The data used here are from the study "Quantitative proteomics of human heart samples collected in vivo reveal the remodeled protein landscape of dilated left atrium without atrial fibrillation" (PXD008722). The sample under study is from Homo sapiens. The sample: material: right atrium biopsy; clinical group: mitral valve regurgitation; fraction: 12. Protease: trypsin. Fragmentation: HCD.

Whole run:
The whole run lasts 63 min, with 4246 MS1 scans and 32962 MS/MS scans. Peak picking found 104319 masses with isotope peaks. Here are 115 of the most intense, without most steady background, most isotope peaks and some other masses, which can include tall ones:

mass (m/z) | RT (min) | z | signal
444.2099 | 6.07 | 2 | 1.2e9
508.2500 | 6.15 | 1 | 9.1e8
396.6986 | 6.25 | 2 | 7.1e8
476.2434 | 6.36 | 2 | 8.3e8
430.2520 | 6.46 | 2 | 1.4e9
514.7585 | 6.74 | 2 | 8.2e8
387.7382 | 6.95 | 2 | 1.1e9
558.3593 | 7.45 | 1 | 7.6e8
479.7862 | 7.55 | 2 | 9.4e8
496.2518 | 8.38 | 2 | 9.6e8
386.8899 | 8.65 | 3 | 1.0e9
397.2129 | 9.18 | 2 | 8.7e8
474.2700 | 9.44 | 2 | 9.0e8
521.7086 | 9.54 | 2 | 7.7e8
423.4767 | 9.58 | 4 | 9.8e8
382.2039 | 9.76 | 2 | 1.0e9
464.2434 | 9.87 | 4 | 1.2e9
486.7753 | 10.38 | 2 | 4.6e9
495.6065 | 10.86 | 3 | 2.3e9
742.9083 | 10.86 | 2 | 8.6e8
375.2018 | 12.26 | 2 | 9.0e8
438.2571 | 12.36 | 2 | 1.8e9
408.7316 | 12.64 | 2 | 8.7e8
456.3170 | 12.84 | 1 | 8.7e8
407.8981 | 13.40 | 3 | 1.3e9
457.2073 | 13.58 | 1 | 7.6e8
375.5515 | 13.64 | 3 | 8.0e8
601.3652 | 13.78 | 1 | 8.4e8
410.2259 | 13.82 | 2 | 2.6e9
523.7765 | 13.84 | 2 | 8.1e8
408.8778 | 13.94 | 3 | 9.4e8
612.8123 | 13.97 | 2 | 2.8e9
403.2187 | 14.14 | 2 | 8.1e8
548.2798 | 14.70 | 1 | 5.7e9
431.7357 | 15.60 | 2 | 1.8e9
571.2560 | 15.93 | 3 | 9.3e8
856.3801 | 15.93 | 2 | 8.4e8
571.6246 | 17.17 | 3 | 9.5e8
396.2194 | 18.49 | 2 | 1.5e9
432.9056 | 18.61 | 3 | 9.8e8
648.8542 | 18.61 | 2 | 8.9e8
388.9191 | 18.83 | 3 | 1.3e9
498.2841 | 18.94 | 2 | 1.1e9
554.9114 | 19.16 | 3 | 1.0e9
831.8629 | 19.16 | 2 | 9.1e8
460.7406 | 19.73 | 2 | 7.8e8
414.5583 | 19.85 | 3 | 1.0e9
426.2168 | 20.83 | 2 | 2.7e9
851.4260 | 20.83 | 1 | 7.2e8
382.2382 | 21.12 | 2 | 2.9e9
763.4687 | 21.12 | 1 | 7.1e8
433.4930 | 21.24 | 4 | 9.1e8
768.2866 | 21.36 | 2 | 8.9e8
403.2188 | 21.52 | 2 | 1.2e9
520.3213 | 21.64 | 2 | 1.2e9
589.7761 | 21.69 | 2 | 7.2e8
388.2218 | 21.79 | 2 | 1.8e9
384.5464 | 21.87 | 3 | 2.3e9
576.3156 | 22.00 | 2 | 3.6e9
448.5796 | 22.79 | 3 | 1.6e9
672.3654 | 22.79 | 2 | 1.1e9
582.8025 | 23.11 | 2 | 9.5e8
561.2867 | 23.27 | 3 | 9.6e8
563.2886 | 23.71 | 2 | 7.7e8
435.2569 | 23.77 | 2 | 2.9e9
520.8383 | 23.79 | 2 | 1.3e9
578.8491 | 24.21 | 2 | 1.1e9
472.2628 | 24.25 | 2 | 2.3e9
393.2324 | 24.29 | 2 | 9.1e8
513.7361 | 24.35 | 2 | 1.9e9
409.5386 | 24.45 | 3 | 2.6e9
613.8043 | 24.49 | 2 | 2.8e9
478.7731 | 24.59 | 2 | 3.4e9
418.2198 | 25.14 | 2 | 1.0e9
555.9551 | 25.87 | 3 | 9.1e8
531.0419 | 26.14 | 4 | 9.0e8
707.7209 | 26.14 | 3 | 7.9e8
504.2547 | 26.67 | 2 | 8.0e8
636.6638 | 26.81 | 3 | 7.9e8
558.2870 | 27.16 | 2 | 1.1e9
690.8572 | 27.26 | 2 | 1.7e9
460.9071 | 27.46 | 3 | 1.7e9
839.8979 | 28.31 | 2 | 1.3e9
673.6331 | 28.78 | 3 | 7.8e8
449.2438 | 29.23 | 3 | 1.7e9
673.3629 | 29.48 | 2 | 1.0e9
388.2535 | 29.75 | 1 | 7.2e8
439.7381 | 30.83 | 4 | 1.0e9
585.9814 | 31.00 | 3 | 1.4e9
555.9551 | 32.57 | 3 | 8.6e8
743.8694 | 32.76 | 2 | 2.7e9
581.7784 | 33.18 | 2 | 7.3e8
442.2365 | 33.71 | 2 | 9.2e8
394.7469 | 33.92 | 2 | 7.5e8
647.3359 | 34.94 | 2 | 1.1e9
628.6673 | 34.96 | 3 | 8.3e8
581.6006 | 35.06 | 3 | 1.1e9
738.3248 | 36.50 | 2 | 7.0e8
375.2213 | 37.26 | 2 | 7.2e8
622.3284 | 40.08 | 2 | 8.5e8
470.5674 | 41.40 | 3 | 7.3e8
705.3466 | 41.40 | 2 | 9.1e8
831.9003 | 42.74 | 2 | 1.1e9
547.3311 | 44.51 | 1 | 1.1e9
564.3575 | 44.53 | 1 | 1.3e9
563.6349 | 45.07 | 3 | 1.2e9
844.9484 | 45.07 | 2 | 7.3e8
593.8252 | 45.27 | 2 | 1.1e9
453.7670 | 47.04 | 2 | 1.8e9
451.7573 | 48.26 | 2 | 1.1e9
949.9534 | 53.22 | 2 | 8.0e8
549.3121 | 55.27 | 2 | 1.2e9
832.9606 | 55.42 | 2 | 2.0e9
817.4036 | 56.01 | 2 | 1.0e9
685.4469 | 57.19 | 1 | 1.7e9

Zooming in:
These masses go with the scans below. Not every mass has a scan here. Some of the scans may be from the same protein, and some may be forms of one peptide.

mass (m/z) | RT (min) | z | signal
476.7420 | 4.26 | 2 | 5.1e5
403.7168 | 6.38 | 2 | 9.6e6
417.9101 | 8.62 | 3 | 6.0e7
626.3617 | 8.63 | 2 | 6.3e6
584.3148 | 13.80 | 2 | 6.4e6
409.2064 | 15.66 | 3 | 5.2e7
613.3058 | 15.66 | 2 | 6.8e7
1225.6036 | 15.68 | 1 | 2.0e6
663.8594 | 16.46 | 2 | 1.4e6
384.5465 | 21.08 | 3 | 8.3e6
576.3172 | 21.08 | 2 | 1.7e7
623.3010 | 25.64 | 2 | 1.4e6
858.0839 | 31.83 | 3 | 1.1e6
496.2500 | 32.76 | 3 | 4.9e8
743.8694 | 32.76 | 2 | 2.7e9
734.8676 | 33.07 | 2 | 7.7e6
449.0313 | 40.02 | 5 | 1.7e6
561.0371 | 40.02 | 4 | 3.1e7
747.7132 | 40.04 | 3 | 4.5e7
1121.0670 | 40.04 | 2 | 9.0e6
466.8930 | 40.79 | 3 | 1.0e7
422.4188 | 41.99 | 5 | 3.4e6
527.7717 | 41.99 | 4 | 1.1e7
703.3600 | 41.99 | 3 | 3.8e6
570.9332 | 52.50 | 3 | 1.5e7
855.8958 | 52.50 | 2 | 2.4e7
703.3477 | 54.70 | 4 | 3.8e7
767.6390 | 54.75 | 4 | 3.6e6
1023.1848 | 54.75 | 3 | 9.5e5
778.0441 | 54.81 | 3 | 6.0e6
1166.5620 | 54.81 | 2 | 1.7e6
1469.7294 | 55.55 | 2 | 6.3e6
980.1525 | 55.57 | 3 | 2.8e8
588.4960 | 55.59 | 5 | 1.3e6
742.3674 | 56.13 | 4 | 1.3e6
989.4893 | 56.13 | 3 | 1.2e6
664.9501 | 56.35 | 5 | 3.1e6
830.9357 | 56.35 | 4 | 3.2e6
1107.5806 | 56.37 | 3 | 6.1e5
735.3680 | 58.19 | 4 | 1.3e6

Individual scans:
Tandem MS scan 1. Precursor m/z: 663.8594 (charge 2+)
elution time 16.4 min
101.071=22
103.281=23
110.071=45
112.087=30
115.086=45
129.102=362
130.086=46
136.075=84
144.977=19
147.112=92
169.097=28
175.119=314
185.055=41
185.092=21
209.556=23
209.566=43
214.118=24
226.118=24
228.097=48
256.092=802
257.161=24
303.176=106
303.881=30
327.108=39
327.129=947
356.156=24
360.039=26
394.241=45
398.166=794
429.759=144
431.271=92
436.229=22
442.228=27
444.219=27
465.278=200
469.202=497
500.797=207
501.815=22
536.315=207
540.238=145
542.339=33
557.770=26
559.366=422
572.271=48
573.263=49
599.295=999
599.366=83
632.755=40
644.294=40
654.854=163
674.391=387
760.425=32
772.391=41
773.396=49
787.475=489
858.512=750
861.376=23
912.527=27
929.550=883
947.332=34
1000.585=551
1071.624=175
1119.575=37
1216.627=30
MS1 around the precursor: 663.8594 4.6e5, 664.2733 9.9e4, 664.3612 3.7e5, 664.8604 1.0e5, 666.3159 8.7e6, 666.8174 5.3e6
Leading candidate: SN[Ammonia-loss]AAAAALDKKQR
Confidence: likely, 70%
Also possible: anything else, unlikely, 30%
Peak annotations: 327.129: b4; 929.550: y8; 256.092: b3; 398.166: b5; 858.512: y7; 1000.585: y9; 469.202: b6; 787.475: y6; 559.366: y4; 674.391: y5; 175.119: y1; 500.797: y9++; 536.315: y10++; 465.278: y8++; 1071.624: y10; 654.854: parent-H2O++; 540.238: b7; 429.759: y7++; 303.176: y2; 431.271: y3; 228.097: a3; 394.241: y6++; 185.055: b2; 542.339: y4-NH3; 112.087: imm R-NH3; 912.527: y8-NH3; 257.161: internal KQ; 214.118: internal AAA; 101.071: imm Q

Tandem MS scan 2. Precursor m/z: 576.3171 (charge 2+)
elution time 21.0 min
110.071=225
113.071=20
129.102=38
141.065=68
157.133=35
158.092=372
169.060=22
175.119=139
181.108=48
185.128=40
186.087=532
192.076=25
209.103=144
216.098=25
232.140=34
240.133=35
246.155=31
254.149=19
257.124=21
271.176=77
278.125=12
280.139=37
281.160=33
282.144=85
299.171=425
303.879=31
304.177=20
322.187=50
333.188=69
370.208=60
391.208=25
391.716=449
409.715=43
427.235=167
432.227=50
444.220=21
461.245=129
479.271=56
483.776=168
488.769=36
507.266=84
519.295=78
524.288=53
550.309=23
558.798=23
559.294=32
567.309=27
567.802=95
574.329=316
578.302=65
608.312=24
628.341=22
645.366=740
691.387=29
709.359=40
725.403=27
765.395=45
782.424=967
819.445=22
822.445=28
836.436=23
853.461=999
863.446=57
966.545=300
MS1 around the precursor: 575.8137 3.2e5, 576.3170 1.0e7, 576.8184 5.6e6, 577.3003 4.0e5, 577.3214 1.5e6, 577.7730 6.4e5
Leading candidate: NALAHALQSAR
Confidence: confident, 99%
Peak annotations: 853.461: y8; 782.424: y7; 645.366: y6; 186.087: b2; 391.716: y7++; 299.171: b3; 158.092: a2; 574.329: y5; 966.545: y9; 110.071: imm H; 483.776: y9++; 427.235: y8++; 209.103: internal AH; 175.119: y1; 461.245: y4; 567.802: parent-NH3++; 282.144: b3-NH3; 507.266: b5; 519.295: y10++; 271.176: a3; 333.188: y3; 578.302: b6; 370.208: b4; 479.271: a5; 322.187: internal LAH; 181.108: internal AH-CO; 765.395: y7-NH3; 185.128: internal AL; 280.139: internal AHA; 157.133: internal AL-CO; 281.160: b3-H2O; 246.155: y2; 691.387: b7; 567.309: parent-H2O++; 216.098: internal QS; 836.436: y8-NH3; 550.309: a6; 628.341: y6-NH3; 819.445: b8; 169.060: b2-NH3; 444.220: y4-NH3

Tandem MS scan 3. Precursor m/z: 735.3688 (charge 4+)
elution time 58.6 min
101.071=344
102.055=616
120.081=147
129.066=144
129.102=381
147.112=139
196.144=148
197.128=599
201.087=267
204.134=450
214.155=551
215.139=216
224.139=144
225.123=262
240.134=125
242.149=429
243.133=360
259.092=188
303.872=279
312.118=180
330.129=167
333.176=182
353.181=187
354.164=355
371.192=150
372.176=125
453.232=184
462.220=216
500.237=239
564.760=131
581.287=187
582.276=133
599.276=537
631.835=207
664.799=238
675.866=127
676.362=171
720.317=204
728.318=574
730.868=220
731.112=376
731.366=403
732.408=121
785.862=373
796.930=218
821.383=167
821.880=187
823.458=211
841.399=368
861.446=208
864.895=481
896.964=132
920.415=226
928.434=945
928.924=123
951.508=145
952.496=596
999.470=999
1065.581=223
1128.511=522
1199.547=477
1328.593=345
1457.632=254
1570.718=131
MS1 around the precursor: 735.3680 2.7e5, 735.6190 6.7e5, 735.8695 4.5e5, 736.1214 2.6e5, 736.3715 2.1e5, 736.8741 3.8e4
Leading candidate: QLEVEKLELQSALEEAEASLEHEEGK
Confidence: confident, 99%
Peak annotations: 999.470: y9; 928.434: y8; 102.055: imm E; 952.496: b8-NH3; 728.318: y6; 214.155: a2; 599.276: y5; 1128.511: y10; 864.895: y16++; 1199.547: y11; 204.134: y2; 242.149: b2; 731.366: parent-NH3++++ iso1; 129.102: y1-H2O; 731.112: parent-NH3++++; 785.862: y14++; 841.399: y7; 243.133: internal LE; 354.164: b3-NH3; 1328.593: y12; 101.071: a1; 201.087: internal EA; 225.123: b2-NH3; 1457.632: y13; 500.237: y9++; 664.799: y12++; 920.415: y17-NH3++; 1065.581: b9-NH3; 730.868: parent-H2O++++; 796.930: b14-H2O++; 215.139: internal LE-CO; 462.220: y4; 823.458: b7-NH3; 861.446: b15-H2O++; 720.317: y13-H2O++; 259.092: internal EE; 353.181: b3-H2O; 821.880: y15++ iso1; 581.287: b5-H2O; 453.232: b4-NH3; 333.176: y3; 312.118: internal EEA-H2O; 676.362: b12-NH3++; 330.129: internal EEA; 821.383: y15++; 371.192: b3; 951.508: b8-H2O; 224.139: b2-H2O; 147.112: y1; 582.276: b5-NH3; 896.964: b16-H2O++; 1570.718: y14; 564.760: y10++; 675.866: b12-H2O++; 372.176: internal LEE; 928.924: y17++; 732.408: b13-H2O++

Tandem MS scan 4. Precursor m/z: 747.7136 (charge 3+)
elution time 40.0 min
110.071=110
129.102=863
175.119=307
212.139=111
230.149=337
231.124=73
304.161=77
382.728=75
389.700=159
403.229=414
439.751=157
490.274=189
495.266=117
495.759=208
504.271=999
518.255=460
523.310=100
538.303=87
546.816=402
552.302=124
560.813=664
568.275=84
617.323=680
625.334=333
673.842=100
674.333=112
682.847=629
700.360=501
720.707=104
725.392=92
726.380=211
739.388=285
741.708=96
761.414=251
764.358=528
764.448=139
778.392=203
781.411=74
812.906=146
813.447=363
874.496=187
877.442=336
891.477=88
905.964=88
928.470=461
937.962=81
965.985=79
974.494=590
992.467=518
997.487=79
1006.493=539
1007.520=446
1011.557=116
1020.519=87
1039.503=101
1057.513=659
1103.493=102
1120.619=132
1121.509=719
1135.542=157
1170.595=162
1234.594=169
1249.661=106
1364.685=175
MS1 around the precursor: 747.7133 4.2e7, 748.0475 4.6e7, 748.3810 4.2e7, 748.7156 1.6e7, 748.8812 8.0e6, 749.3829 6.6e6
Leading candidate: TKHRLQNEIEDLM[Oxidation]VDVER
Confidence: confident, 99%
Peak annotations: 504.271: b8++; 1121.509: y9; 617.323: y5; 560.813: b9++; 1057.513: y9-CH4SO; 682.847: b11++; 974.494: y16-CH4SO++; 1006.493: y16++; 764.358: y6; 992.467: y8; 700.360: y6-CH4SO; 928.470: y8-CH4SO; 518.255: y4; 403.229: y3; 813.447: y7-CH4SO; 230.149: b2; 877.442: y7; 625.334: b10++; 175.119: y1; 739.388: b12++; 726.380: parent-CH4SO+++; 495.759: b8-NH3++; 1364.685: b11; 1234.594: y10; 1170.595: y10-CH4SO; 439.751: b7++; 812.906: b13++; 764.448: b6; 1120.619: b9; 552.302: b9-NH3++; 495.266: b8-H2O++; 674.333: b11-NH3++; 212.139: b2-H2O; 110.071: imm H; 1249.661: b10; 1103.493: y9-H2O; 523.310: b4; 673.842: b11-H2O++; 741.708: parent-H2O+++; 905.964: y15-CH4SO++; 937.962: y15++; 997.487: y16-H2O++; 304.161: y2; 382.728: b6++

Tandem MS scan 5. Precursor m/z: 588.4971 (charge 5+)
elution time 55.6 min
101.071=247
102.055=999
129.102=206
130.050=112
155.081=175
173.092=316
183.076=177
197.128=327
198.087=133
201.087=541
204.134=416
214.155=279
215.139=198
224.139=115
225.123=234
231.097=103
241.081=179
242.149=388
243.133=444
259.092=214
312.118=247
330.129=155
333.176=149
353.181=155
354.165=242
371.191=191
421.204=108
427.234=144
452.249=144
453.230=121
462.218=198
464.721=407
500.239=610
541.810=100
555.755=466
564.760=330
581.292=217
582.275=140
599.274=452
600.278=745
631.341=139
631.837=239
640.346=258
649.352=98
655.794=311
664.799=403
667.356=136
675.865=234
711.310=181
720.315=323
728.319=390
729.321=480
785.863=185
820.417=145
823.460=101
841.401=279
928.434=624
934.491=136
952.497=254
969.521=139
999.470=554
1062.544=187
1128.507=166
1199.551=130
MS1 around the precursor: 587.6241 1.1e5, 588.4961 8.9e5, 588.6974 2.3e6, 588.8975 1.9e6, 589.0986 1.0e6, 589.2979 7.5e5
The same neutral mass as scan 3, in a different charge state, but 3 min earlier. Recurring here: scan 3's y8, y9, y9++, y10, y10++, y11, y12++ and y14++.
Leading candidate: QLEVEKLELQSALEEAEASLEHEEGK
Confidence: confident, 99%
Peak annotations: 102.055: imm E; 600.278: y11++; 928.434: y8; 500.239: y9++; 999.470: y9; 201.087: internal EA; 729.321: y13++; 555.755: y10-H2O++; 599.274: y5; 243.133: internal LE; 204.134: y2; 464.721: y8++; 664.799: y12++; 728.319: y6; 242.149: b2; 564.760: y10++; 720.315: y13-H2O++; 173.092: internal EA-CO; 655.794: y12-H2O++; 214.155: a2; 841.401: y7; 640.346: b11-H2O++; 952.497: b8-NH3; 101.071: a1; 312.118: internal EEA-H2O; 354.165: b3-NH3; 225.123: b2-NH3; 675.865: b12-H2O++; 581.292: b5-H2O; 259.092: internal EE; 129.102: y1-H2O; 215.139: internal LE-CO; 462.218: y4; 371.191: b3; 785.863: y14++; 241.081: internal EE-H2O; 183.076: internal EA-H2O; 1128.507: y10; 353.181: b3-H2O; 330.129: internal EEA; 333.176: y3; 452.249: b4-H2O; 582.275: b5-NH3; 969.521: b8; 1199.551: y11; 453.230: b4-NH3; 224.139: b2-H2O; 421.204: y7++; 231.097: internal EE-CO; 823.460: b7-NH3; 541.810: b9++; 649.352: b11++

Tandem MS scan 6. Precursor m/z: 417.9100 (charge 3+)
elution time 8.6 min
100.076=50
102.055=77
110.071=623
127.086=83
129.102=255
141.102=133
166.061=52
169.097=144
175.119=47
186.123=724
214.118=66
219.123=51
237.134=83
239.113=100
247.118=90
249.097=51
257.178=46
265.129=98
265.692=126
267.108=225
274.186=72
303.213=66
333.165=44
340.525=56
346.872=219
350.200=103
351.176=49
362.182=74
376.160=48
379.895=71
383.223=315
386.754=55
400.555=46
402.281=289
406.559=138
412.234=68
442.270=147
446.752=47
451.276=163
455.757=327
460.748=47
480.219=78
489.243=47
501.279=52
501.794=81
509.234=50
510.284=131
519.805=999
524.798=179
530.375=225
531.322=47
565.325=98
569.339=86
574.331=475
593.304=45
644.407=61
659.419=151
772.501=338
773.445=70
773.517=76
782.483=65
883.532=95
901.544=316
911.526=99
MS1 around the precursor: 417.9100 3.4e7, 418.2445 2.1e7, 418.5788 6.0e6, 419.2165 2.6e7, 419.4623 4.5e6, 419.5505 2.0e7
Leading candidate: NVHELEKVRK
Confidence: confident, 99%
Peak annotations: 519.805: y8++; 186.123: a2; 110.071: imm H; 772.501: y6; 901.544: y7; 402.281: y3; 129.102: y1-H2O; 267.108: internal HE; 530.375: y4; 346.872: y8+++; 451.276: y7++; 659.419: y5; 442.270: y7-H2O++; 265.692: y4++; 239.113: internal HE-CO; 883.532: y7-H2O; 569.339: y9++; 237.134: internal VH; 480.219: b4; 102.055: imm E; 379.895: y9+++; 412.234: parent-NH3+++; 214.118: b2; 303.213: y2; 386.754: y6++; 249.097: internal HE-H2O; 509.234: internal HELE; 351.176: b3; 257.178: y4-NH3++; 593.304: b5; 333.165: b3-H2O

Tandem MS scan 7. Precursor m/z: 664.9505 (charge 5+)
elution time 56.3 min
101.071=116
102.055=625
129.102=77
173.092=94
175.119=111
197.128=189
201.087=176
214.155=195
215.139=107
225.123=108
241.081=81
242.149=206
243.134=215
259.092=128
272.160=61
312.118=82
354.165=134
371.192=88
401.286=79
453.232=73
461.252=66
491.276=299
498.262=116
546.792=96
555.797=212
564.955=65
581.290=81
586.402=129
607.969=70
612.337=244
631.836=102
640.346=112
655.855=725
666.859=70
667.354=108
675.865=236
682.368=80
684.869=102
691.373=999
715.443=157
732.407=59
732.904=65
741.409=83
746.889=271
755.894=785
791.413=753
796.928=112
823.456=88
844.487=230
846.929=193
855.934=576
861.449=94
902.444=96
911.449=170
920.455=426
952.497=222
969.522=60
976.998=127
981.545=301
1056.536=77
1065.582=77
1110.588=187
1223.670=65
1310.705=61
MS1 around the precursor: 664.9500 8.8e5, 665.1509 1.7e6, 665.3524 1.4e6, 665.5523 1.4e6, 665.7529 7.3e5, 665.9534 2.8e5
Compared with scan 5, the neutral mass is about 382.27 Da heavier. The peaks in common include that scan's b2, b3 and b8. Moved by the same mass: that scan's y2 to 586.402 (y5 here), y3 to 715.443 (y6 here), y4 to 844.487 (y7 here), y5 to 981.545 (y8 here), y6 to 1110.588 (y9 here).
Leading candidate: QLEVEKLELQSALEEAEASLEHEEGKILR
Confidence: confident, 99%
Peak annotations: 691.373: y12++; 755.894: y13++; 791.413: y14++; 655.855: y11++; 102.055: imm E; 855.934: y15++; 920.455: y16++; 981.545: y8; 491.276: y8++; 746.889: y13-H2O++; 612.337: y10++; 675.865: b12-H2O++; 844.487: y7; 952.497: b8-NH3; 243.134: internal LE; 555.797: y9++; 242.149: b2; 214.155: a2; 846.929: y15-H2O++; 1110.588: y9; 201.087: internal EA; 911.449: y16-H2O++; 715.443: y6; 354.165: b3-NH3; 586.402: y5; 259.092: internal EE; 976.998: y17++; 101.071: a1; 640.346: b11-H2O++; 796.928: b14-H2O++; 175.119: y1; 225.123: b2-NH3; 215.139: internal LE-CO; 684.869: b12++; 546.792: y9-H2O++; 861.449: b15-H2O++; 173.092: internal EA-CO; 823.456: b7-NH3; 371.192: b3; 741.409: b13++; 581.290: b5-H2O; 241.081: internal EE-H2O; 682.368: y12-H2O++; 401.286: y3; 1065.582: b9-NH3; 453.232: b4-NH3; 461.252: y12+++; 1223.670: y10; 732.904: b13-NH3++; 1310.705: y11; 272.160: internal SAL; 969.522: b8; 732.407: b13-H2O++

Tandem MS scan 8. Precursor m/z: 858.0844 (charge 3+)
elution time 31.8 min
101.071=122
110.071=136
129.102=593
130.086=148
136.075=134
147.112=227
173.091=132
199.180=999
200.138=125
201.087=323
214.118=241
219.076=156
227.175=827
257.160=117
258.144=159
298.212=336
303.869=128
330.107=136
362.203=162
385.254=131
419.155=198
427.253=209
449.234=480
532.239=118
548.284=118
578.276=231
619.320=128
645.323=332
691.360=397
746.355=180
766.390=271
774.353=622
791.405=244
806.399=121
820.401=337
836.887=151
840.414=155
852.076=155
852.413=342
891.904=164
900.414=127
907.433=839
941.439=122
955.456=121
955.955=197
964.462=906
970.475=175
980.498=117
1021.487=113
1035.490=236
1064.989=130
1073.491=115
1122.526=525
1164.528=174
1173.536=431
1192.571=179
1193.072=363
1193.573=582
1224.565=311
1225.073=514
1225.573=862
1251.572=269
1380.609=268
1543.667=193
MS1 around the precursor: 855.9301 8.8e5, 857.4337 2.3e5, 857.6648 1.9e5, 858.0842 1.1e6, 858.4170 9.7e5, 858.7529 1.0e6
Leading candidate: ILAEW[Dioxidation]KQKYEESQSELESSQK
Confidence: probable, 90%
Peak annotations: 199.180: a2; 964.462: y16++; 907.433: y8; 227.175: b2; 129.102: y1-H2O; 1122.526: y10; 449.234: y4; 1173.536: y19++; 691.360: y6; 852.413: parent-NH3+++; 820.401: y7; 298.212: b3; 645.323: b5; 201.087: internal AE; 1251.572: y11; 1380.609: y12; 1035.490: y9; 578.276: y5; 147.112: y1; 427.253: b4; 419.155: internal AEW[Dioxidation]; 955.955: y16-NH3++; 1543.667: y13; 1164.528: y19-H2O++; 891.904: y15-NH3++; 362.203: y3; 258.144: y2-NH3; 852.076: parent-H2O+++; 130.086: y1-NH3; 136.075: imm Y; 173.091: y3-NH3++; 385.254: internal KQK; 1064.989: y17-NH3++; 900.414: y15++; 941.439: b15++; 101.071: imm Q; 955.456: y16-H2O++; 532.239: internal LAEW[Dioxidation]; 257.160: y2-H2O; 1073.491: y17++

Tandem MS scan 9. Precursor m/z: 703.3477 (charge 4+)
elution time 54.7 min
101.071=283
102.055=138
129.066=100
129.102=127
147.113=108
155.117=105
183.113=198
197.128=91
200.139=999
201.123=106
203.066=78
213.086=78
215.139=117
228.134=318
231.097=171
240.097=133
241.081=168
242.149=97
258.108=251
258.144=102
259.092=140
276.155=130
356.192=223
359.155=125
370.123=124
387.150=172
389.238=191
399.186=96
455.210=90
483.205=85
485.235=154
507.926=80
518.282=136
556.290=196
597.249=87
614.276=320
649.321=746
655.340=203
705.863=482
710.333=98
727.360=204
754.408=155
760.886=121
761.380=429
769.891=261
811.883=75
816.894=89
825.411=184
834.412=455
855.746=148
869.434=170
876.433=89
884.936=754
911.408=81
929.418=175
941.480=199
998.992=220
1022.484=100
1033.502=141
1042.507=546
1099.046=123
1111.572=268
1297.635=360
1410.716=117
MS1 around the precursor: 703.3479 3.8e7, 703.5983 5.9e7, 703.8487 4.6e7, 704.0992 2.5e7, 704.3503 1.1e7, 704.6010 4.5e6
Leading candidate: NLQEEISDLTEQLGEGGKN[Deamidated]VHELEK
Confidence: confident, 99%
Peak annotations: 200.139: a2; 884.936: y16++; 649.321: y12++; 1042.507: b9; 705.863: y13++; 834.412: y15++; 761.380: y14-NH3++; 1297.635: y12; 614.276: b5; 228.134: b2; 101.071: imm Q; 1111.572: y10; 769.891: y14++; 258.108: internal QE; 356.192: b3; 998.992: y18++; 727.360: b6; 655.340: y5; 941.480: y17++; 183.113: internal IS-H2O; 556.290: y10++; 389.238: y3; 825.411: y15-H2O++; 929.418: b8; 387.150: internal QEE; 231.097: internal TE; 869.434: y7; 241.081: internal EE-H2O; 754.408: y6; 485.235: b4; 1033.502: y19-H2O++; 259.092: internal EE; 102.055: imm E; 518.282: y4; 240.097: internal QE-H2O; 276.155: y2; 129.102: y1-H2O; 359.155: internal TEQ; 1099.046: y20++; 760.886: y14-H2O++; 1410.716: y13; 215.139: internal LT; 147.113: y1; 201.123: internal IS; 258.144: y2-H2O; 710.333: b6-NH3; 242.149: internal LQ; 197.128: internal LT-H2O; 597.249: b5-NH3; 911.408: b8-H2O; 213.086: internal TE-H2O; 203.066: internal SD

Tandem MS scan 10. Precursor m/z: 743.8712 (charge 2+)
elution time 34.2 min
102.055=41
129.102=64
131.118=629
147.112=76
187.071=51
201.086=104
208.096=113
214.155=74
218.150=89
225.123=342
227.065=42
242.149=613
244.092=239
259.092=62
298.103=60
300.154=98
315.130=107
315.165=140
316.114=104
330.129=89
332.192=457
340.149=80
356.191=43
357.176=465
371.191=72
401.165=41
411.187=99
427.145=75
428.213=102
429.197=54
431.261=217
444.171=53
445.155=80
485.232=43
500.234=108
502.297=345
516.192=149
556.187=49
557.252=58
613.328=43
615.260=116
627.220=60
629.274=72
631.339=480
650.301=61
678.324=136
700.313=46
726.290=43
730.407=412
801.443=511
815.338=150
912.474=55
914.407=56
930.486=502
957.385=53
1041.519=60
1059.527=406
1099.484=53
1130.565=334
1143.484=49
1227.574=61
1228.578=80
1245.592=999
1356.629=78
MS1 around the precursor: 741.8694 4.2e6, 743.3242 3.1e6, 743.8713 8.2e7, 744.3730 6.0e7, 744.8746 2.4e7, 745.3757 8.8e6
Leading candidate: LQDAEEAVEAVNAK
Confidence: confident, 99%
Peak annotations: 1245.592: y12; 242.149: b2; 801.443: y8; 930.486: y9; 631.339: y6; 357.176: b3; 332.192: y3; 730.407: y7; 1059.527: y10; 502.297: y5; 225.123: b2-NH3; 1130.565: y11; 244.092: internal QD; 431.261: y4; 315.165: y3-NH3; 678.324: y13-H2O++; 315.130: internal QDA; 201.086: internal AE; 316.114: internal DAE; 428.213: b4; 411.187: b4-NH3; 300.154: internal EAV; 330.129: internal AEE; 218.150: y2; 445.155: internal DAEE; 340.149: b3-NH3; 1228.578: y12-H2O iso1; 1356.629: y13-NH3; 147.112: y1; 214.155: a2; 371.191: internal AVEA; 129.102: y1-H2O; 259.092: internal EE; 1227.574: y12-H2O; 1041.519: y10-H2O; 298.103: internal DAE-H2O; 557.252: b5; 912.474: y9-H2O; 429.197: internal EEAV; 444.171: internal QDAE; 187.071: internal DA; 613.328: y6-H2O; 356.191: internal AVNA; 102.055: imm E; 401.165: internal AEEA

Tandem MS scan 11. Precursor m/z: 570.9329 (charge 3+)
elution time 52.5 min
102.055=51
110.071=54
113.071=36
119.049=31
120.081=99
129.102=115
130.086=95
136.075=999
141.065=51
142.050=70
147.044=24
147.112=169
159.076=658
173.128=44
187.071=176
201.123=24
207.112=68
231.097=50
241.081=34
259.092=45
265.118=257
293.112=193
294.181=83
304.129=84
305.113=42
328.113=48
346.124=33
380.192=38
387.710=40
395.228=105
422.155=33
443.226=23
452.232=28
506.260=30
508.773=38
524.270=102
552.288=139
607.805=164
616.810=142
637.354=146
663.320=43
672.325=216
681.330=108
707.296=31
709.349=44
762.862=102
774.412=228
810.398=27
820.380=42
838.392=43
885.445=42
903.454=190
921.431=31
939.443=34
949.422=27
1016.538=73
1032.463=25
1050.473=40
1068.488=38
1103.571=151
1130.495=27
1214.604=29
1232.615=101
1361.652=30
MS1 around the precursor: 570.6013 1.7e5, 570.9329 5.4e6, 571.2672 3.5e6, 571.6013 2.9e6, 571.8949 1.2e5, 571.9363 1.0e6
Leading candidate: N[Deamidated]AYEESLEHLETFK
Confidence: confident, 98%
Peak annotations: 136.075: imm Y; 159.076: a2; 265.118: internal YE-CO; 774.412: y6; 672.325: y11-H2O++; 293.112: internal YE; 903.454: y7; 187.071: b2; 147.112: y1; 607.805: y10-H2O++; 1103.571: y9; 637.354: y5; 616.810: y10++; 552.288: y9++; 129.102: y1-H2O; 681.330: y11++; 395.228: y3; 762.862: y12++; 524.270: y4; 1232.615: y10; 120.081: imm F; 130.086: y1-NH3; 294.181: y2; 1016.538: y8; 110.071: imm H; 102.055: imm E; 231.097: internal ET; 328.113: internal EES-H2O; 259.092: internal EE; 173.128: internal SL-CO; 885.445: y7-H2O; 387.710: y6++; 508.773: y8++; 380.192: internal LEH; 241.081: internal EE-H2O; 422.155: internal YEE; 346.124: internal EES; 506.260: y4-H2O; 1361.652: y11; 1214.604: y10-H2O; 452.232: y7++; 201.123: internal SL; 443.226: y7-H2O++

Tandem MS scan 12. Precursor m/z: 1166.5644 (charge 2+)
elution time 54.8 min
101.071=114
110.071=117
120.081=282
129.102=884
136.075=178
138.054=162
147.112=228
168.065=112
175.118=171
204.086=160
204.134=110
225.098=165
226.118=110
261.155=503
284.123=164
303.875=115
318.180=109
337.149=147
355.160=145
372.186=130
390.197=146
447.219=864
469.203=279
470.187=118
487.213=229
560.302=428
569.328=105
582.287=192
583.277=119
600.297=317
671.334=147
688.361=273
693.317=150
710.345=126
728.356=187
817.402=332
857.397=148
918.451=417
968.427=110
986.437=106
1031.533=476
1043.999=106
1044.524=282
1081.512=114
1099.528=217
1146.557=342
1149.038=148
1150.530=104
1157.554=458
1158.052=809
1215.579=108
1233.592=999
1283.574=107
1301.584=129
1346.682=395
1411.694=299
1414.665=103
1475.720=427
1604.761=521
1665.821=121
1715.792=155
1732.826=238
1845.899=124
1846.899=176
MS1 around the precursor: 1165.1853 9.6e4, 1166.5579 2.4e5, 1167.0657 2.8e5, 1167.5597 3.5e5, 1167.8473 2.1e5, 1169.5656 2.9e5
Leading candidate: EN[Deamidated]KNLQEEISDLTEQLGEGGK
Confidence: confident, 98%
Peak annotations: 1233.592: y12; 129.102: y1-H2O; 447.219: y5; 1158.052: parent-NH3++; 1604.761: y15; 261.155: y3; 1031.533: y10; 1157.554: parent-H2O++; 560.302: y6; 1475.720: y14; 918.451: y9; 1346.682: y13; 1146.557: y11; 817.402: y8; 600.297: b5; 1044.524: y19++; 469.203: b4-H2O; 688.361: y7; 1732.826: y16; 487.213: b4; 147.112: y1; 1099.528: b9; 582.287: b5-H2O; 728.356: b6; 1846.899: y17 iso1; 1715.792: y16-NH3; 857.397: b7; 671.334: y7-NH3; 390.197: y4; 355.160: b3-H2O; 372.186: y4-H2O; 1301.584: b11; 710.345: b6-H2O; 1845.899: y17; 470.187: b4-NH3; 1081.512: b9-H2O; 101.071: imm Q; 204.134: y2; 968.427: b8-H2O; 1215.579: y12-H2O; 1283.574: b11-H2O; 986.437: b8; 1414.665: b12

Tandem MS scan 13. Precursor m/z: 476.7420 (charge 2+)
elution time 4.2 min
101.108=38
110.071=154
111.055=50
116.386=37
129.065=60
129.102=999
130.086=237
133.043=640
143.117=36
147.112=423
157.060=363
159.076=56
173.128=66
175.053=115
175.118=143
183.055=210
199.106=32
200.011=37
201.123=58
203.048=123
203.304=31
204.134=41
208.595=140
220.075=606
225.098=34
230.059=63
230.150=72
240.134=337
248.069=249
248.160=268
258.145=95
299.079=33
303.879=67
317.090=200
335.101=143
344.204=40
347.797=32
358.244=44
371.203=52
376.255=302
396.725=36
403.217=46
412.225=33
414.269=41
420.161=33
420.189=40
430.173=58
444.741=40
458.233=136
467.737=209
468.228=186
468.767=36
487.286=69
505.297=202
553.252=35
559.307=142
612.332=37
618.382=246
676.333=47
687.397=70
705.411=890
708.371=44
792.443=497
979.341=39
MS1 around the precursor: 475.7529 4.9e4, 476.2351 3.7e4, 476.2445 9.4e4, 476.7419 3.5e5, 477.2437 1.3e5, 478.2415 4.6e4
Leading candidate: C[Carbamidomethyl]SSLEKTK
Confidence: confident, 99%
Peak annotations: 129.102: y1-H2O; 705.411: y6; 133.043: a1; 220.075: a2; 792.443: y7; 147.112: y1; 240.134: internal EK-H2O; 376.255: y3; 248.160: y2; 248.069: b2; 618.382: y5; 130.086: y1-NH3; 467.737: parent-H2O++; 505.297: y4; 317.090: b3-H2O; 468.228: parent-NH3++; 335.101: b3; 258.145: internal EK; 230.150: y2-H2O; 687.397: y6-H2O; 487.286: y4-H2O; 173.128: internal SL-CO; 230.059: b2-H2O; 430.173: b4-H2O; 201.123: internal SL; 358.244: y3-H2O; 344.204: y6-H2O++; 101.108: imm K; 396.725: y7++

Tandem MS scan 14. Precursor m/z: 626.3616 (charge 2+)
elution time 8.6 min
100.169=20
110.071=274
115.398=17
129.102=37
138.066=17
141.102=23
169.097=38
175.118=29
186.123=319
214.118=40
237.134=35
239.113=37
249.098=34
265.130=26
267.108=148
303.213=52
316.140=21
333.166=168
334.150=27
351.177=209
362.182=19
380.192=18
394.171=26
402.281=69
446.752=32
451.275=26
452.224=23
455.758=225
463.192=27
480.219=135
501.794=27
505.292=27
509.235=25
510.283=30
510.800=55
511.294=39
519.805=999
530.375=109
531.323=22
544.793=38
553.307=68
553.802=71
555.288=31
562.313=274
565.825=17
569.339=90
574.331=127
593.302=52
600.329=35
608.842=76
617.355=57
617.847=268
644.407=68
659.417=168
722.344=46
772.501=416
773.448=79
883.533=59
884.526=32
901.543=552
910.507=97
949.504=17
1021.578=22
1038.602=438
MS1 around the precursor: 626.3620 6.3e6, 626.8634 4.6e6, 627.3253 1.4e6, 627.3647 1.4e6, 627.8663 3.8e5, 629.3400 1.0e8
Same neutral mass as scan 6, at another charge and at about the same time. The peaks in common include that scan's y3, y4, y5, y6, y7, y7++, y8++ and y9++.
Leading candidate: NVHELEKVRK
Confidence: confident, 99%
Peak annotations: 519.805: y8++; 901.543: y7; 1038.602: y8; 772.501: y6; 186.123: a2; 110.071: imm H; 617.847: parent-NH3++; 351.177: b3; 659.417: y5; 333.166: b3-H2O; 267.108: internal HE; 480.219: b4; 530.375: y4; 569.339: y9++; 402.281: y3; 553.307: b9++; 883.533: y7-H2O; 617.355: parent-H2O++; 510.800: y8-H2O++; 303.213: y2; 593.302: b5; 722.344: b6; 214.118: b2; 511.294: y8-NH3++; 544.793: b9-NH3++; 129.102: y1-H2O; 239.113: internal HE-CO; 237.134: internal VH; 249.098: internal HE-H2O; 463.192: b4-NH3; 334.150: b3-NH3; 451.275: y7++; 509.235: internal HELE; 452.224: a4; 1021.578: y8-NH3; 362.182: internal HEL-H2O; 380.192: internal HEL; 949.504: b8

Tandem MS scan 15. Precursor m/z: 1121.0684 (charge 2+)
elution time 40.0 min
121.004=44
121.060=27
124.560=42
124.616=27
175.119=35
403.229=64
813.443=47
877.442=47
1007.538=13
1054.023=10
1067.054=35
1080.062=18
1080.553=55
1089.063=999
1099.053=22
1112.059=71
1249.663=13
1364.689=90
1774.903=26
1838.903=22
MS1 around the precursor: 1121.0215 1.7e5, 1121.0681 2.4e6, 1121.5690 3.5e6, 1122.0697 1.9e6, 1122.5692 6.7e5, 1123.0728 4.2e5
The same neutral mass as scan 4, at another charge and at about the same time. The peaks in common include scan 4's b10, b11, y1, y3 and y7.
Leading candidate: TKHRLQNEIEDLM[Oxidation]VDVER
Confidence: probable, 90%
Peak annotations: 1089.063: parent-CH4SO++; 1364.689: b11; 1112.059: parent-H2O++; 403.229: y3; 877.442: y7; 813.443: y7-CH4SO; 175.119: y1; 1774.903: b15-CH4SO; 1838.903: b15; 1249.663: b10; 1007.538: b8

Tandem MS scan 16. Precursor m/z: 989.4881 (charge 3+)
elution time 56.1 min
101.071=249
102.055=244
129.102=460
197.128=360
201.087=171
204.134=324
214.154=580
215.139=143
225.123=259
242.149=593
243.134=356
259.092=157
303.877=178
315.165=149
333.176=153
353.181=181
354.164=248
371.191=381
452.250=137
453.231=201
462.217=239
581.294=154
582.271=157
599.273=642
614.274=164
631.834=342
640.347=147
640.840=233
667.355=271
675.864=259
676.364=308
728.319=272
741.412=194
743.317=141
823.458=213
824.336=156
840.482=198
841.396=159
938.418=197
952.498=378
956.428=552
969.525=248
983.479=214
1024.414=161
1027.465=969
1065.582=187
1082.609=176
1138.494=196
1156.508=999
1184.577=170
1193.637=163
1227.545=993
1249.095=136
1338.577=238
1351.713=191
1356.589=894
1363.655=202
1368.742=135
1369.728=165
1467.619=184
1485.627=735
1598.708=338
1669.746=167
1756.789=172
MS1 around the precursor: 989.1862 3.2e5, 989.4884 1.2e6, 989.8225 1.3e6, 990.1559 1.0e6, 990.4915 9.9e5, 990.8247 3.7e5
Relative to scan 5, this peptide measures about 27.99 Da heavier. Shared peaks include scan 5's b3, b8, y2, y3, y4, y5, y6 and y7. Moved by the same mass, divided by the ion's charge: scan 5's y8 to 956.428, y9 to 1027.465, y10 to 1156.508, y11 to 1227.545, y11++ to 614.274.
Leading candidate: QLEVEKLELQSALEEAEAS[Formyl]LEHEEGK
Confidence: probable, 90%
Peak annotations: 1156.508: y10; 1227.545: y11; 1027.465: y9; 1356.589: y12; 1485.627: y13; 599.273: y5; 242.149: b2; 214.154: a2; 956.428: y8; 129.102: y1-H2O; 371.191: b3; 952.498: b8-NH3; 243.134: internal LE; 1598.708: y14; 204.134: y2; 676.364: b12-NH3++; 728.319: y6; 225.123: b2-NH3; 675.864: b12-H2O++; 101.071: a1; 969.525: b8; 354.164: b3-NH3; 102.055: imm E; 462.217: y4; 1338.577: y12-H2O; 640.840: b11-NH3++; 983.479: parent-H2O+++; 823.458: b7-NH3; 453.231: b4-NH3; 840.482: b7; 938.418: y8-H2O; 1138.494: y10-H2O; 741.412: b13++; 1351.713: b12-NH3; 1065.582: b9-NH3; 1467.619: y13-H2O; 353.181: b3-H2O; 1082.609: b9; 1756.789: y16; 201.087: internal EA; 1184.577: b21++; 1669.746: y15; 614.274: y11++; 1193.637: b10-NH3; 841.396: y7; 259.092: internal EE; 582.271: b5-NH3; 581.294: b5-H2O; 333.176: y3; 315.165: y3-H2O; 640.347: b11-H2O++; 215.139: internal LE-CO; 743.317: y13++; 452.250: b4-H2O; 1249.095: y22++; 1368.742: b12

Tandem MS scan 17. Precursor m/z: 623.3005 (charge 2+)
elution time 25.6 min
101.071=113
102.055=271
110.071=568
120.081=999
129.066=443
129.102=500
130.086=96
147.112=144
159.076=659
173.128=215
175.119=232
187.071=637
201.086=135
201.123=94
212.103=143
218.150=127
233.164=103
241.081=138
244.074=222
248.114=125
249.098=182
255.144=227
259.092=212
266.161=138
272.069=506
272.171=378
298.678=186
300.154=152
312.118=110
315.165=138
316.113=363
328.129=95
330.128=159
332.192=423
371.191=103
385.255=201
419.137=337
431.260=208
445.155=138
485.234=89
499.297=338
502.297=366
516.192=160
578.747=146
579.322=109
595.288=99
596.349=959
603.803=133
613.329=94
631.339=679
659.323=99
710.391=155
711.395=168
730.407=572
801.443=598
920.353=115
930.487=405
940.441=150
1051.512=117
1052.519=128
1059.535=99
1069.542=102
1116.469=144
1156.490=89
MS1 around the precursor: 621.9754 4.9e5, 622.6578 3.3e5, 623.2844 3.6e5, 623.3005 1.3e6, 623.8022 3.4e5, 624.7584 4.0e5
Compared with scan 10, this peptide measures about 241.14 Da lighter. Shared peaks include scan 10's y3, y4, y5, y6, y7, y8, y9 and y10. Shifted by that mass: that scan's b4 to 187.071 (b2 here), b5 to 316.113 (b3 here).
Leading candidate: DAEEAVEAVNAK
Confidence: confident, 99%
Peak annotations: 631.339: y6; 159.076: a2; 187.071: b2; 801.443: y8; 730.407: y7; 129.102: y1-H2O; 332.192: y3; 930.487: y9; 502.297: y5; 316.113: b3; 102.055: imm E; 431.260: y4; 516.192: b5; 330.128: internal AEE; 300.154: internal EAV; 147.112: y1; 315.165: y3-NH3; 445.155: b4; 218.150: y2; 312.118: internal AEE-H2O; 371.191: internal AVEA; 1059.535: y10; 130.086: y1-NH3; 613.329: y6-H2O; 201.123: y2-NH3

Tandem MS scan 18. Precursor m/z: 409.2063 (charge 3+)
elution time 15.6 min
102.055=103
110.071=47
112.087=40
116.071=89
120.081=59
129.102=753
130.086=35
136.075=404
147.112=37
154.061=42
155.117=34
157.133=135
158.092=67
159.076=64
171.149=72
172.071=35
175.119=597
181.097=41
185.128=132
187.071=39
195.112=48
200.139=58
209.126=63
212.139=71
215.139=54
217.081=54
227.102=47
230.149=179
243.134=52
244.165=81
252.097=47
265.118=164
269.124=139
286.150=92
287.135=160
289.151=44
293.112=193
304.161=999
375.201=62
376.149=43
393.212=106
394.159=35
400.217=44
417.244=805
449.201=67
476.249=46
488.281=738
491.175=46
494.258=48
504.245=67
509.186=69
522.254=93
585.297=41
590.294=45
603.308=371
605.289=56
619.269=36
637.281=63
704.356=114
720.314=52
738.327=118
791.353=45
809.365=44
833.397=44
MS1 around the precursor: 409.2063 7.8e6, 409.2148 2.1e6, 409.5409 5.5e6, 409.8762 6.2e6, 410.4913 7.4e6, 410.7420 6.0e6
Leading candidate: TKYETDAIQ[Deamidated]R
Confidence: confident, 98%
Peak annotations: 304.161: y2; 417.244: y3; 488.281: y4; 175.119: y1; 136.075: imm Y; 603.308: y5; 293.112: internal YE; 230.149: b2; 265.118: internal YE-CO; 287.135: y2-NH3; 157.133: internal AI-CO; 185.128: internal AI; 738.327: b6; 704.356: y6; 393.212: b3; 102.055: imm E; 522.254: b4; 286.150: y2-H2O; 212.139: b2-H2O; 509.186: internal YETD; 504.245: b4-H2O; 158.092: y1-NH3; 159.076: internal DA-CO; 209.126: y3++; 375.201: b3-H2O; 605.289: b5-H2O; 215.139: internal IQ[Deamidated]-CO; 217.081: internal TD; 243.134: internal IQ[Deamidated]; 720.314: b6-H2O; 494.258: a4; 791.353: b7-H2O; 833.397: y7; 400.217: y3-NH3; 809.365: b7; 376.149: internal YET-H2O; 585.297: y5-H2O; 112.087: imm R-NH3; 187.071: internal DA; 394.159: internal YET

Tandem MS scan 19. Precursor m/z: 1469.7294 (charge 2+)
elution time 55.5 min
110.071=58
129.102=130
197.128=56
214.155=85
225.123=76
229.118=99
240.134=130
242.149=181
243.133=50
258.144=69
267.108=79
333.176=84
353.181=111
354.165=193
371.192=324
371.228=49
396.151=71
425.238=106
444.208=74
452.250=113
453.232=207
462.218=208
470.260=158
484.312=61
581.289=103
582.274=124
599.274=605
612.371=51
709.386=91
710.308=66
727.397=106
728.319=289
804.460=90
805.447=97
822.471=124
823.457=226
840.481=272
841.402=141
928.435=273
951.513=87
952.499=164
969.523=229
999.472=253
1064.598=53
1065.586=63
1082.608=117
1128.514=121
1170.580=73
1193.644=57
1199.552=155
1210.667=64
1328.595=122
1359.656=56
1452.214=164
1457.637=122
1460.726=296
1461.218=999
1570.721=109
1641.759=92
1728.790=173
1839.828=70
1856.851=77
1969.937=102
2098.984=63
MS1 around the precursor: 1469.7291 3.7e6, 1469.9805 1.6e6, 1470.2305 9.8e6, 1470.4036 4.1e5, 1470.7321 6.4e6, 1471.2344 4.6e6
Same neutral mass as scan 3, at another charge, but 3 min earlier. Recurring here: scan 3's y7, y8, y9, y10, y11, y12, y13 and y14.
Leading candidate: QLEVEKLELQSALEEAEASLEHEEGK
Confidence: confident, 99%
Peak annotations: 1461.218: parent-NH3++; 599.274: y5; 371.192: b3; 1460.726: parent-H2O++; 728.319: y6; 928.435: y8; 840.481: b7; 999.472: y9; 969.523: b8; 823.457: b7-NH3; 462.218: y4; 453.232: b4-NH3; 354.165: b3-NH3; 242.149: b2; 1728.790: y16; 952.499: b8-NH3; 470.260: b4; 1199.552: y11; 841.402: y7; 129.102: y1-H2O; 240.134: internal EK-H2O; 582.274: b5-NH3; 822.471: b7-H2O; 1328.595: y12; 1457.637: y13; 1128.514: y10; 1082.608: b9; 452.250: b4-H2O; 353.181: b3-H2O; 1570.721: y14; 727.397: b6; 581.289: b5-H2O; 1969.937: y18; 229.118: internal EV; 1641.759: y15; 709.386: b6-H2O; 951.513: b8-H2O; 214.155: a2; 333.176: y3; 267.108: internal EH; 1856.851: y17; 225.123: b2-NH3; 444.208: y4-H2O; 396.151: internal EHE; 1839.828: y17-NH3; 258.144: internal EK; 710.308: y6-H2O; 1210.667: b10; 1065.586: b9-NH3; 2098.984: y19; 484.312: internal KLEL; 110.071: imm H; 1193.644: b10-NH3; 1359.656: b24-NH3++; 1064.598: b9-H2O; 243.133: internal LE; 371.228: internal EKL

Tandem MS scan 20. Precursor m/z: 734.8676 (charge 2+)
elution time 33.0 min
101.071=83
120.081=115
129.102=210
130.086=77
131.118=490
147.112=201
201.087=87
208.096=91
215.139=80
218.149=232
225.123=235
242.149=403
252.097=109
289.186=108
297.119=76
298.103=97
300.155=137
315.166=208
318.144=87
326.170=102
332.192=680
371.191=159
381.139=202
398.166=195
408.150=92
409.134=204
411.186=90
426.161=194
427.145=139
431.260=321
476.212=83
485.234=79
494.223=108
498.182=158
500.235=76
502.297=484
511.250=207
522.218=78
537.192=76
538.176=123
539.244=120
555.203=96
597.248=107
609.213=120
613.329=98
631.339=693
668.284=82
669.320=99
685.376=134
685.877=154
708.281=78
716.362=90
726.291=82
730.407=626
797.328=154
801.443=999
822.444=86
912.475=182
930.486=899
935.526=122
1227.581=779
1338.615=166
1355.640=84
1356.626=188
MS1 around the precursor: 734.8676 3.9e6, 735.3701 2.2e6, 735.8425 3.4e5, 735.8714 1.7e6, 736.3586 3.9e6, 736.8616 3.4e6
Relative to scan 10, this peptide measures about 18.01 Da lighter. Recurring here: scan 10's y2, y3, y4, y5, y6, y7, y8 and y9. Moved by the same mass: that scan's b5 to 539.244, y12 to 1227.581.
Leading candidate: LQD[Dehydrated]AEEAVEAVNAK
Confidence: likely, 65%
Also possible: LQDAE[Dehydrated]EAVEAVNAK, unlikely, 25%
Peak annotations (top candidate): 801.443: y8; 930.486: y9; 1227.581: y12; 631.339: y6; 332.192: y3; 730.407: y7; 502.297: y5; 242.149: b2; 431.260: y4; 225.123: b2-NH3; 218.149: y2; 129.102: y1-H2O; 315.166: y3-NH3; 511.250: a5; 147.112: y1; 426.161: internal QD[Dehydrated]AE; 912.475: y9-H2O; 1338.615: y13-NH3; 371.191: internal AVEA; 427.145: internal D[Dehydrated]AEE; 300.155: internal EAV; 539.244: b5; 669.320: y13-H2O++; 613.329: y6-H2O; 298.103: internal D[Dehydrated]AE; 201.087: internal AE; 1355.640: y13; 101.071: imm Q; 668.284: b6; 522.218: b5-NH3; 130.086: y1-NH3; 297.119: internal QD[Dehydrated]A

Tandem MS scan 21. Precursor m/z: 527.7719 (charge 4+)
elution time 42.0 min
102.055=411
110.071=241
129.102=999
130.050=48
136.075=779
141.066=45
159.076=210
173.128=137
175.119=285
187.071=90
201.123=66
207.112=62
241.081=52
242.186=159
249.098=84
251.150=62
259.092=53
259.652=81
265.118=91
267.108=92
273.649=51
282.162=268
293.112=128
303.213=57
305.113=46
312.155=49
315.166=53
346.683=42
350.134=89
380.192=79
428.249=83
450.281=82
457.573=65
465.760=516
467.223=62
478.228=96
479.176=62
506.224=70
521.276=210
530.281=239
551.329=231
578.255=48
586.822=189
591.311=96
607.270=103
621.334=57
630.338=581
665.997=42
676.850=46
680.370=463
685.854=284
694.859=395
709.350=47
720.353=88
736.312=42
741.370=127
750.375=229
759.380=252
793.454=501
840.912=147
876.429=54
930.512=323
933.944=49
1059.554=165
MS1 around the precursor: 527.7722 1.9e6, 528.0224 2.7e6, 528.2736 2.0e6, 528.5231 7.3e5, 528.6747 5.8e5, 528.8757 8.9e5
Leading candidate: LKN[Deamidated]AYEESLEHLETFKR
Confidence: confident, 98%
Peak annotations: 136.075: imm Y; 630.338: y10++; 465.760: y7++; 793.454: y6; 680.370: y5; 102.055: imm E; 694.859: y11++; 930.512: y7; 175.119: y1; 685.854: y11-H2O++; 759.380: y12++; 110.071: imm H; 530.281: y8++; 551.329: y4; 750.375: y12-H2O++; 521.276: y8-H2O++; 159.076: internal N[Deamidated]A-CO; 586.822: y9++; 1059.554: y8; 242.186: b2; 840.912: y13++; 173.128: internal SL-CO; 293.112: internal YE; 591.311: b5; 478.228: internal KN[Deamidated]AY; 267.108: internal EH; 265.118: internal YE-CO; 187.071: internal N[Deamidated]A; 350.134: internal N[Deamidated]AY; 720.353: b6; 249.098: internal EH-H2O; 428.249: b4; 450.281: y3; 380.192: internal LEH; 201.123: internal SL; 467.223: internal SLEH; 479.176: internal N[Deamidated]AYE; 251.150: internal HL; 621.334: y10-H2O++; 303.213: y2; 876.429: y14++; 259.092: internal EE; 315.166: internal KN[Deamidated]A; 241.081: internal EE-H2O; 933.944: y15++

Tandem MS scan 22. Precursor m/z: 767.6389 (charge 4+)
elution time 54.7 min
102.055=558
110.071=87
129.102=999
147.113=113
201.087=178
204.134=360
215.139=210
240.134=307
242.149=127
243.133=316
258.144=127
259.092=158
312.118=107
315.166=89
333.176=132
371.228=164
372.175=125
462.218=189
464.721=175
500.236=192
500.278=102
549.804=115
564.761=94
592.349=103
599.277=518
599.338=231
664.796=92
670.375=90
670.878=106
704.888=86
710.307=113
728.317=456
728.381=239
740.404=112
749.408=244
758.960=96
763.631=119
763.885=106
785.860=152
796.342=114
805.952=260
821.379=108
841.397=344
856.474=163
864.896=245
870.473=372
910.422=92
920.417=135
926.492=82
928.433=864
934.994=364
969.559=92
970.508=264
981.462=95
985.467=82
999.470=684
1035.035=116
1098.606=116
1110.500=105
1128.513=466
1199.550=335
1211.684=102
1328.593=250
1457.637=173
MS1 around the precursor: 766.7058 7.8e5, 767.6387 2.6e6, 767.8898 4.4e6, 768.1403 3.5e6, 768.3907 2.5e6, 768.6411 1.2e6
Compared with scan 5, the neutral mass is about 129.08 Da heavier. Shared peaks include that scan's y8++, y9, y9++, y10, y10++, y11, y12++ and y14++. Shifted by that mass: scan 5's b2 to 371.228 (b3 here), b8 to 1098.606 (b9 here).
Leading candidate: KQ[Deamidated]LEVEKLELQSALEEAEASLEHEEGK
Confidence: confident, 99%
Peak annotations: 129.102: y1-H2O; 928.433: y8; 999.470: y9; 102.055: imm E; 599.277: y5; 1128.513: y10; 728.317: y6; 870.473: b15++; 934.994: b16++; 204.134: y2; 841.397: y7; 1199.550: y11; 243.133: internal Q[Deamidated]L; 240.134: b2-H2O; 970.508: b17++; 805.952: b14++; 1328.593: y12; 864.896: y16++; 749.408: b13++; 728.381: b6; 599.338: b5; 215.139: internal Q[Deamidated]L-CO; 500.236: y9++; 462.218: y4; 201.087: internal EA; 464.721: y8++; 1457.637: y13; 371.228: b3; 856.474: b7; 259.092: internal EE; 785.860: y14++; 920.417: y17-NH3++; 333.176: y3; 258.144: b2; 242.149: internal LQ; 372.175: internal Q[Deamidated]LE; 1098.606: b9; 1035.035: b18++; 549.804: b9++; 710.307: y6-H2O; 147.113: y1; 740.404: b13-H2O++; 821.379: y15++; 670.878: b11++ iso1; 1110.500: y10-H2O; 1211.684: b10; 981.462: y9-H2O; 564.761: y10++; 969.559: b8; 910.422: y8-H2O; 664.796: y12++; 670.375: b11++; 315.166: y3-H2O; 110.071: imm H; 704.888: b12-H2O++; 985.467: y18++

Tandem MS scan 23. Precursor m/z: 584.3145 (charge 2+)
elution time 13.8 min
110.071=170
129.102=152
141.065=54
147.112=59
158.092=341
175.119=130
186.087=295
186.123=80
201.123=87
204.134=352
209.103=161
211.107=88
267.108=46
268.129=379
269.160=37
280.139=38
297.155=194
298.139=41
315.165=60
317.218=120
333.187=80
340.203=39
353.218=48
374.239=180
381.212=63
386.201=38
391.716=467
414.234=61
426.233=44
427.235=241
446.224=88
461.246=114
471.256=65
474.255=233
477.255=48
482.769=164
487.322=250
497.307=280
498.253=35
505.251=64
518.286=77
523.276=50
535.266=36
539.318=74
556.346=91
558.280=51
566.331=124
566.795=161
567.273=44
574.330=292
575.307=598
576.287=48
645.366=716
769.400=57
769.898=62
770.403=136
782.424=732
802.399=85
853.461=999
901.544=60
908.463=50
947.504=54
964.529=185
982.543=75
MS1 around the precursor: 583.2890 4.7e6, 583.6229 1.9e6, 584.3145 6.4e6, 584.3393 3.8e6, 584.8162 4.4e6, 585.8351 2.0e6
Leading candidate: none found

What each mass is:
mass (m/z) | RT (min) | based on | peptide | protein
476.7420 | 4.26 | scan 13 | C[Carbamidomethyl]SSLEKTK | MYH6 (or a close relative)
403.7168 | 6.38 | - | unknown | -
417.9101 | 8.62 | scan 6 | NVHELEKVRK | MYH6
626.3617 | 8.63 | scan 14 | NVHELEKVRK | MYH6
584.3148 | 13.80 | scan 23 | unknown | -
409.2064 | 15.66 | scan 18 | TKYETDAIQ[Deamidated]R | MYH6 (or a close relative)
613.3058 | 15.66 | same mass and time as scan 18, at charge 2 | TKYETDAIQ[Deamidated]R | MYH6 (or a close relative)
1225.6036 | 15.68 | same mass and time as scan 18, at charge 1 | TKYETDAIQ[Deamidated]R | MYH6 (or a close relative)
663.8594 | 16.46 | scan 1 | SN[Ammonia-loss]AAAAALDKKQR (uncertain) | MYH6 (or a close relative), if the peptide is right
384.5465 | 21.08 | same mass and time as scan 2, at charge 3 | NALAHALQSAR | MYH6 (or a close relative)
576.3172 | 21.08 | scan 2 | NALAHALQSAR | MYH6 (or a close relative)
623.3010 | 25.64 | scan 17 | DAEEAVEAVNAK | MYH6
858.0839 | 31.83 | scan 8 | ILAEW[Dioxidation]KQKYEESQSELESSQK | MYH6 (or a close relative)
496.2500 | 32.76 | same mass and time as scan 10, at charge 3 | LQDAEEAVEAVNAK | MYH6
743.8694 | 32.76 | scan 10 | LQDAEEAVEAVNAK | MYH6
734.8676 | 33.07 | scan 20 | LQD[Dehydrated]AEEAVEAVNAK (site uncertain) | MYH6
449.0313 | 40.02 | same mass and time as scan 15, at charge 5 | TKHRLQNEIEDLM[Oxidation]VDVER | MYH6 (or a close relative)
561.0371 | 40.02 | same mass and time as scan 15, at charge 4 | TKHRLQNEIEDLM[Oxidation]VDVER | MYH6 (or a close relative)
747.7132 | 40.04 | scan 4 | TKHRLQNEIEDLM[Oxidation]VDVER | MYH6 (or a close relative)
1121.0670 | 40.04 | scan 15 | TKHRLQNEIEDLM[Oxidation]VDVER | MYH6 (or a close relative)
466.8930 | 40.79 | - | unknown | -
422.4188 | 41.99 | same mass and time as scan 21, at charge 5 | LKN[Deamidated]AYEESLEHLETFKR | MYH6 (or a close relative)
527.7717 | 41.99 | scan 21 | LKN[Deamidated]AYEESLEHLETFKR | MYH6 (or a close relative)
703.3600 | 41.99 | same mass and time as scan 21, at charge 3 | LKN[Deamidated]AYEESLEHLETFKR | MYH6 (or a close relative)
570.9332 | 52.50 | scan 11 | N[Deamidated]AYEESLEHLETFK | MYH6 (or a close relative)
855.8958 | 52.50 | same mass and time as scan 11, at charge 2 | N[Deamidated]AYEESLEHLETFK | MYH6 (or a close relative)
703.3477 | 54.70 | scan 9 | NLQEEISDLTEQLGEGGKN[Deamidated]VHELEK | MYH6
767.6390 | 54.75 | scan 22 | KQ[Deamidated]LEVEKLELQSALEEAEASLEHEEGK | MYH6
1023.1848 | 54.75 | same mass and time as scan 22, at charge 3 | KQ[Deamidated]LEVEKLELQSALEEAEASLEHEEGK | MYH6
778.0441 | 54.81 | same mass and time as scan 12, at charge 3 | EN[Deamidated]KNLQEEISDLTEQLGEGGK | MYH6
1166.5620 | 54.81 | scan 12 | EN[Deamidated]KNLQEEISDLTEQLGEGGK | MYH6
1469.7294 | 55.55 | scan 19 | QLEVEKLELQSALEEAEASLEHEEGK | MYH6
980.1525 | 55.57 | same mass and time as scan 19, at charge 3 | QLEVEKLELQSALEEAEASLEHEEGK | MYH6
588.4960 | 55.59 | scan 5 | QLEVEKLELQSALEEAEASLEHEEGK | MYH6
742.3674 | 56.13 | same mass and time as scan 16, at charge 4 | QLEVEKLELQSALEEAEAS[Formyl]LEHEEGK | MYH6
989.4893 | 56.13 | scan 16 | QLEVEKLELQSALEEAEAS[Formyl]LEHEEGK | MYH6
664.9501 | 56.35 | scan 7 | QLEVEKLELQSALEEAEASLEHEEGKILR | MYH6
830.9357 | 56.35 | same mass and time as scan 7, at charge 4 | QLEVEKLELQSALEEAEASLEHEEGKILR | MYH6
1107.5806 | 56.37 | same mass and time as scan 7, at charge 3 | QLEVEKLELQSALEEAEASLEHEEGKILR | MYH6
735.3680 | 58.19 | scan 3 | QLEVEKLELQSALEEAEASLEHEEGK | MYH6

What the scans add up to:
- Scans 2, 3, 4, 5, 6, 7, 8, 9, 10, 11, 12, 13, 14, 15, 16, 17, 18, 19, 20, 21 and 22: 15 peptides of Myosin-6 (MYH6, P13533). These scans cover residues 1329-1339, 1375-1384, 1399-1436, 1454-1474 and 1486-1562 of its 1939 residues. 7 of the peptides could also come from a close relative. Scan 1 may belong here too.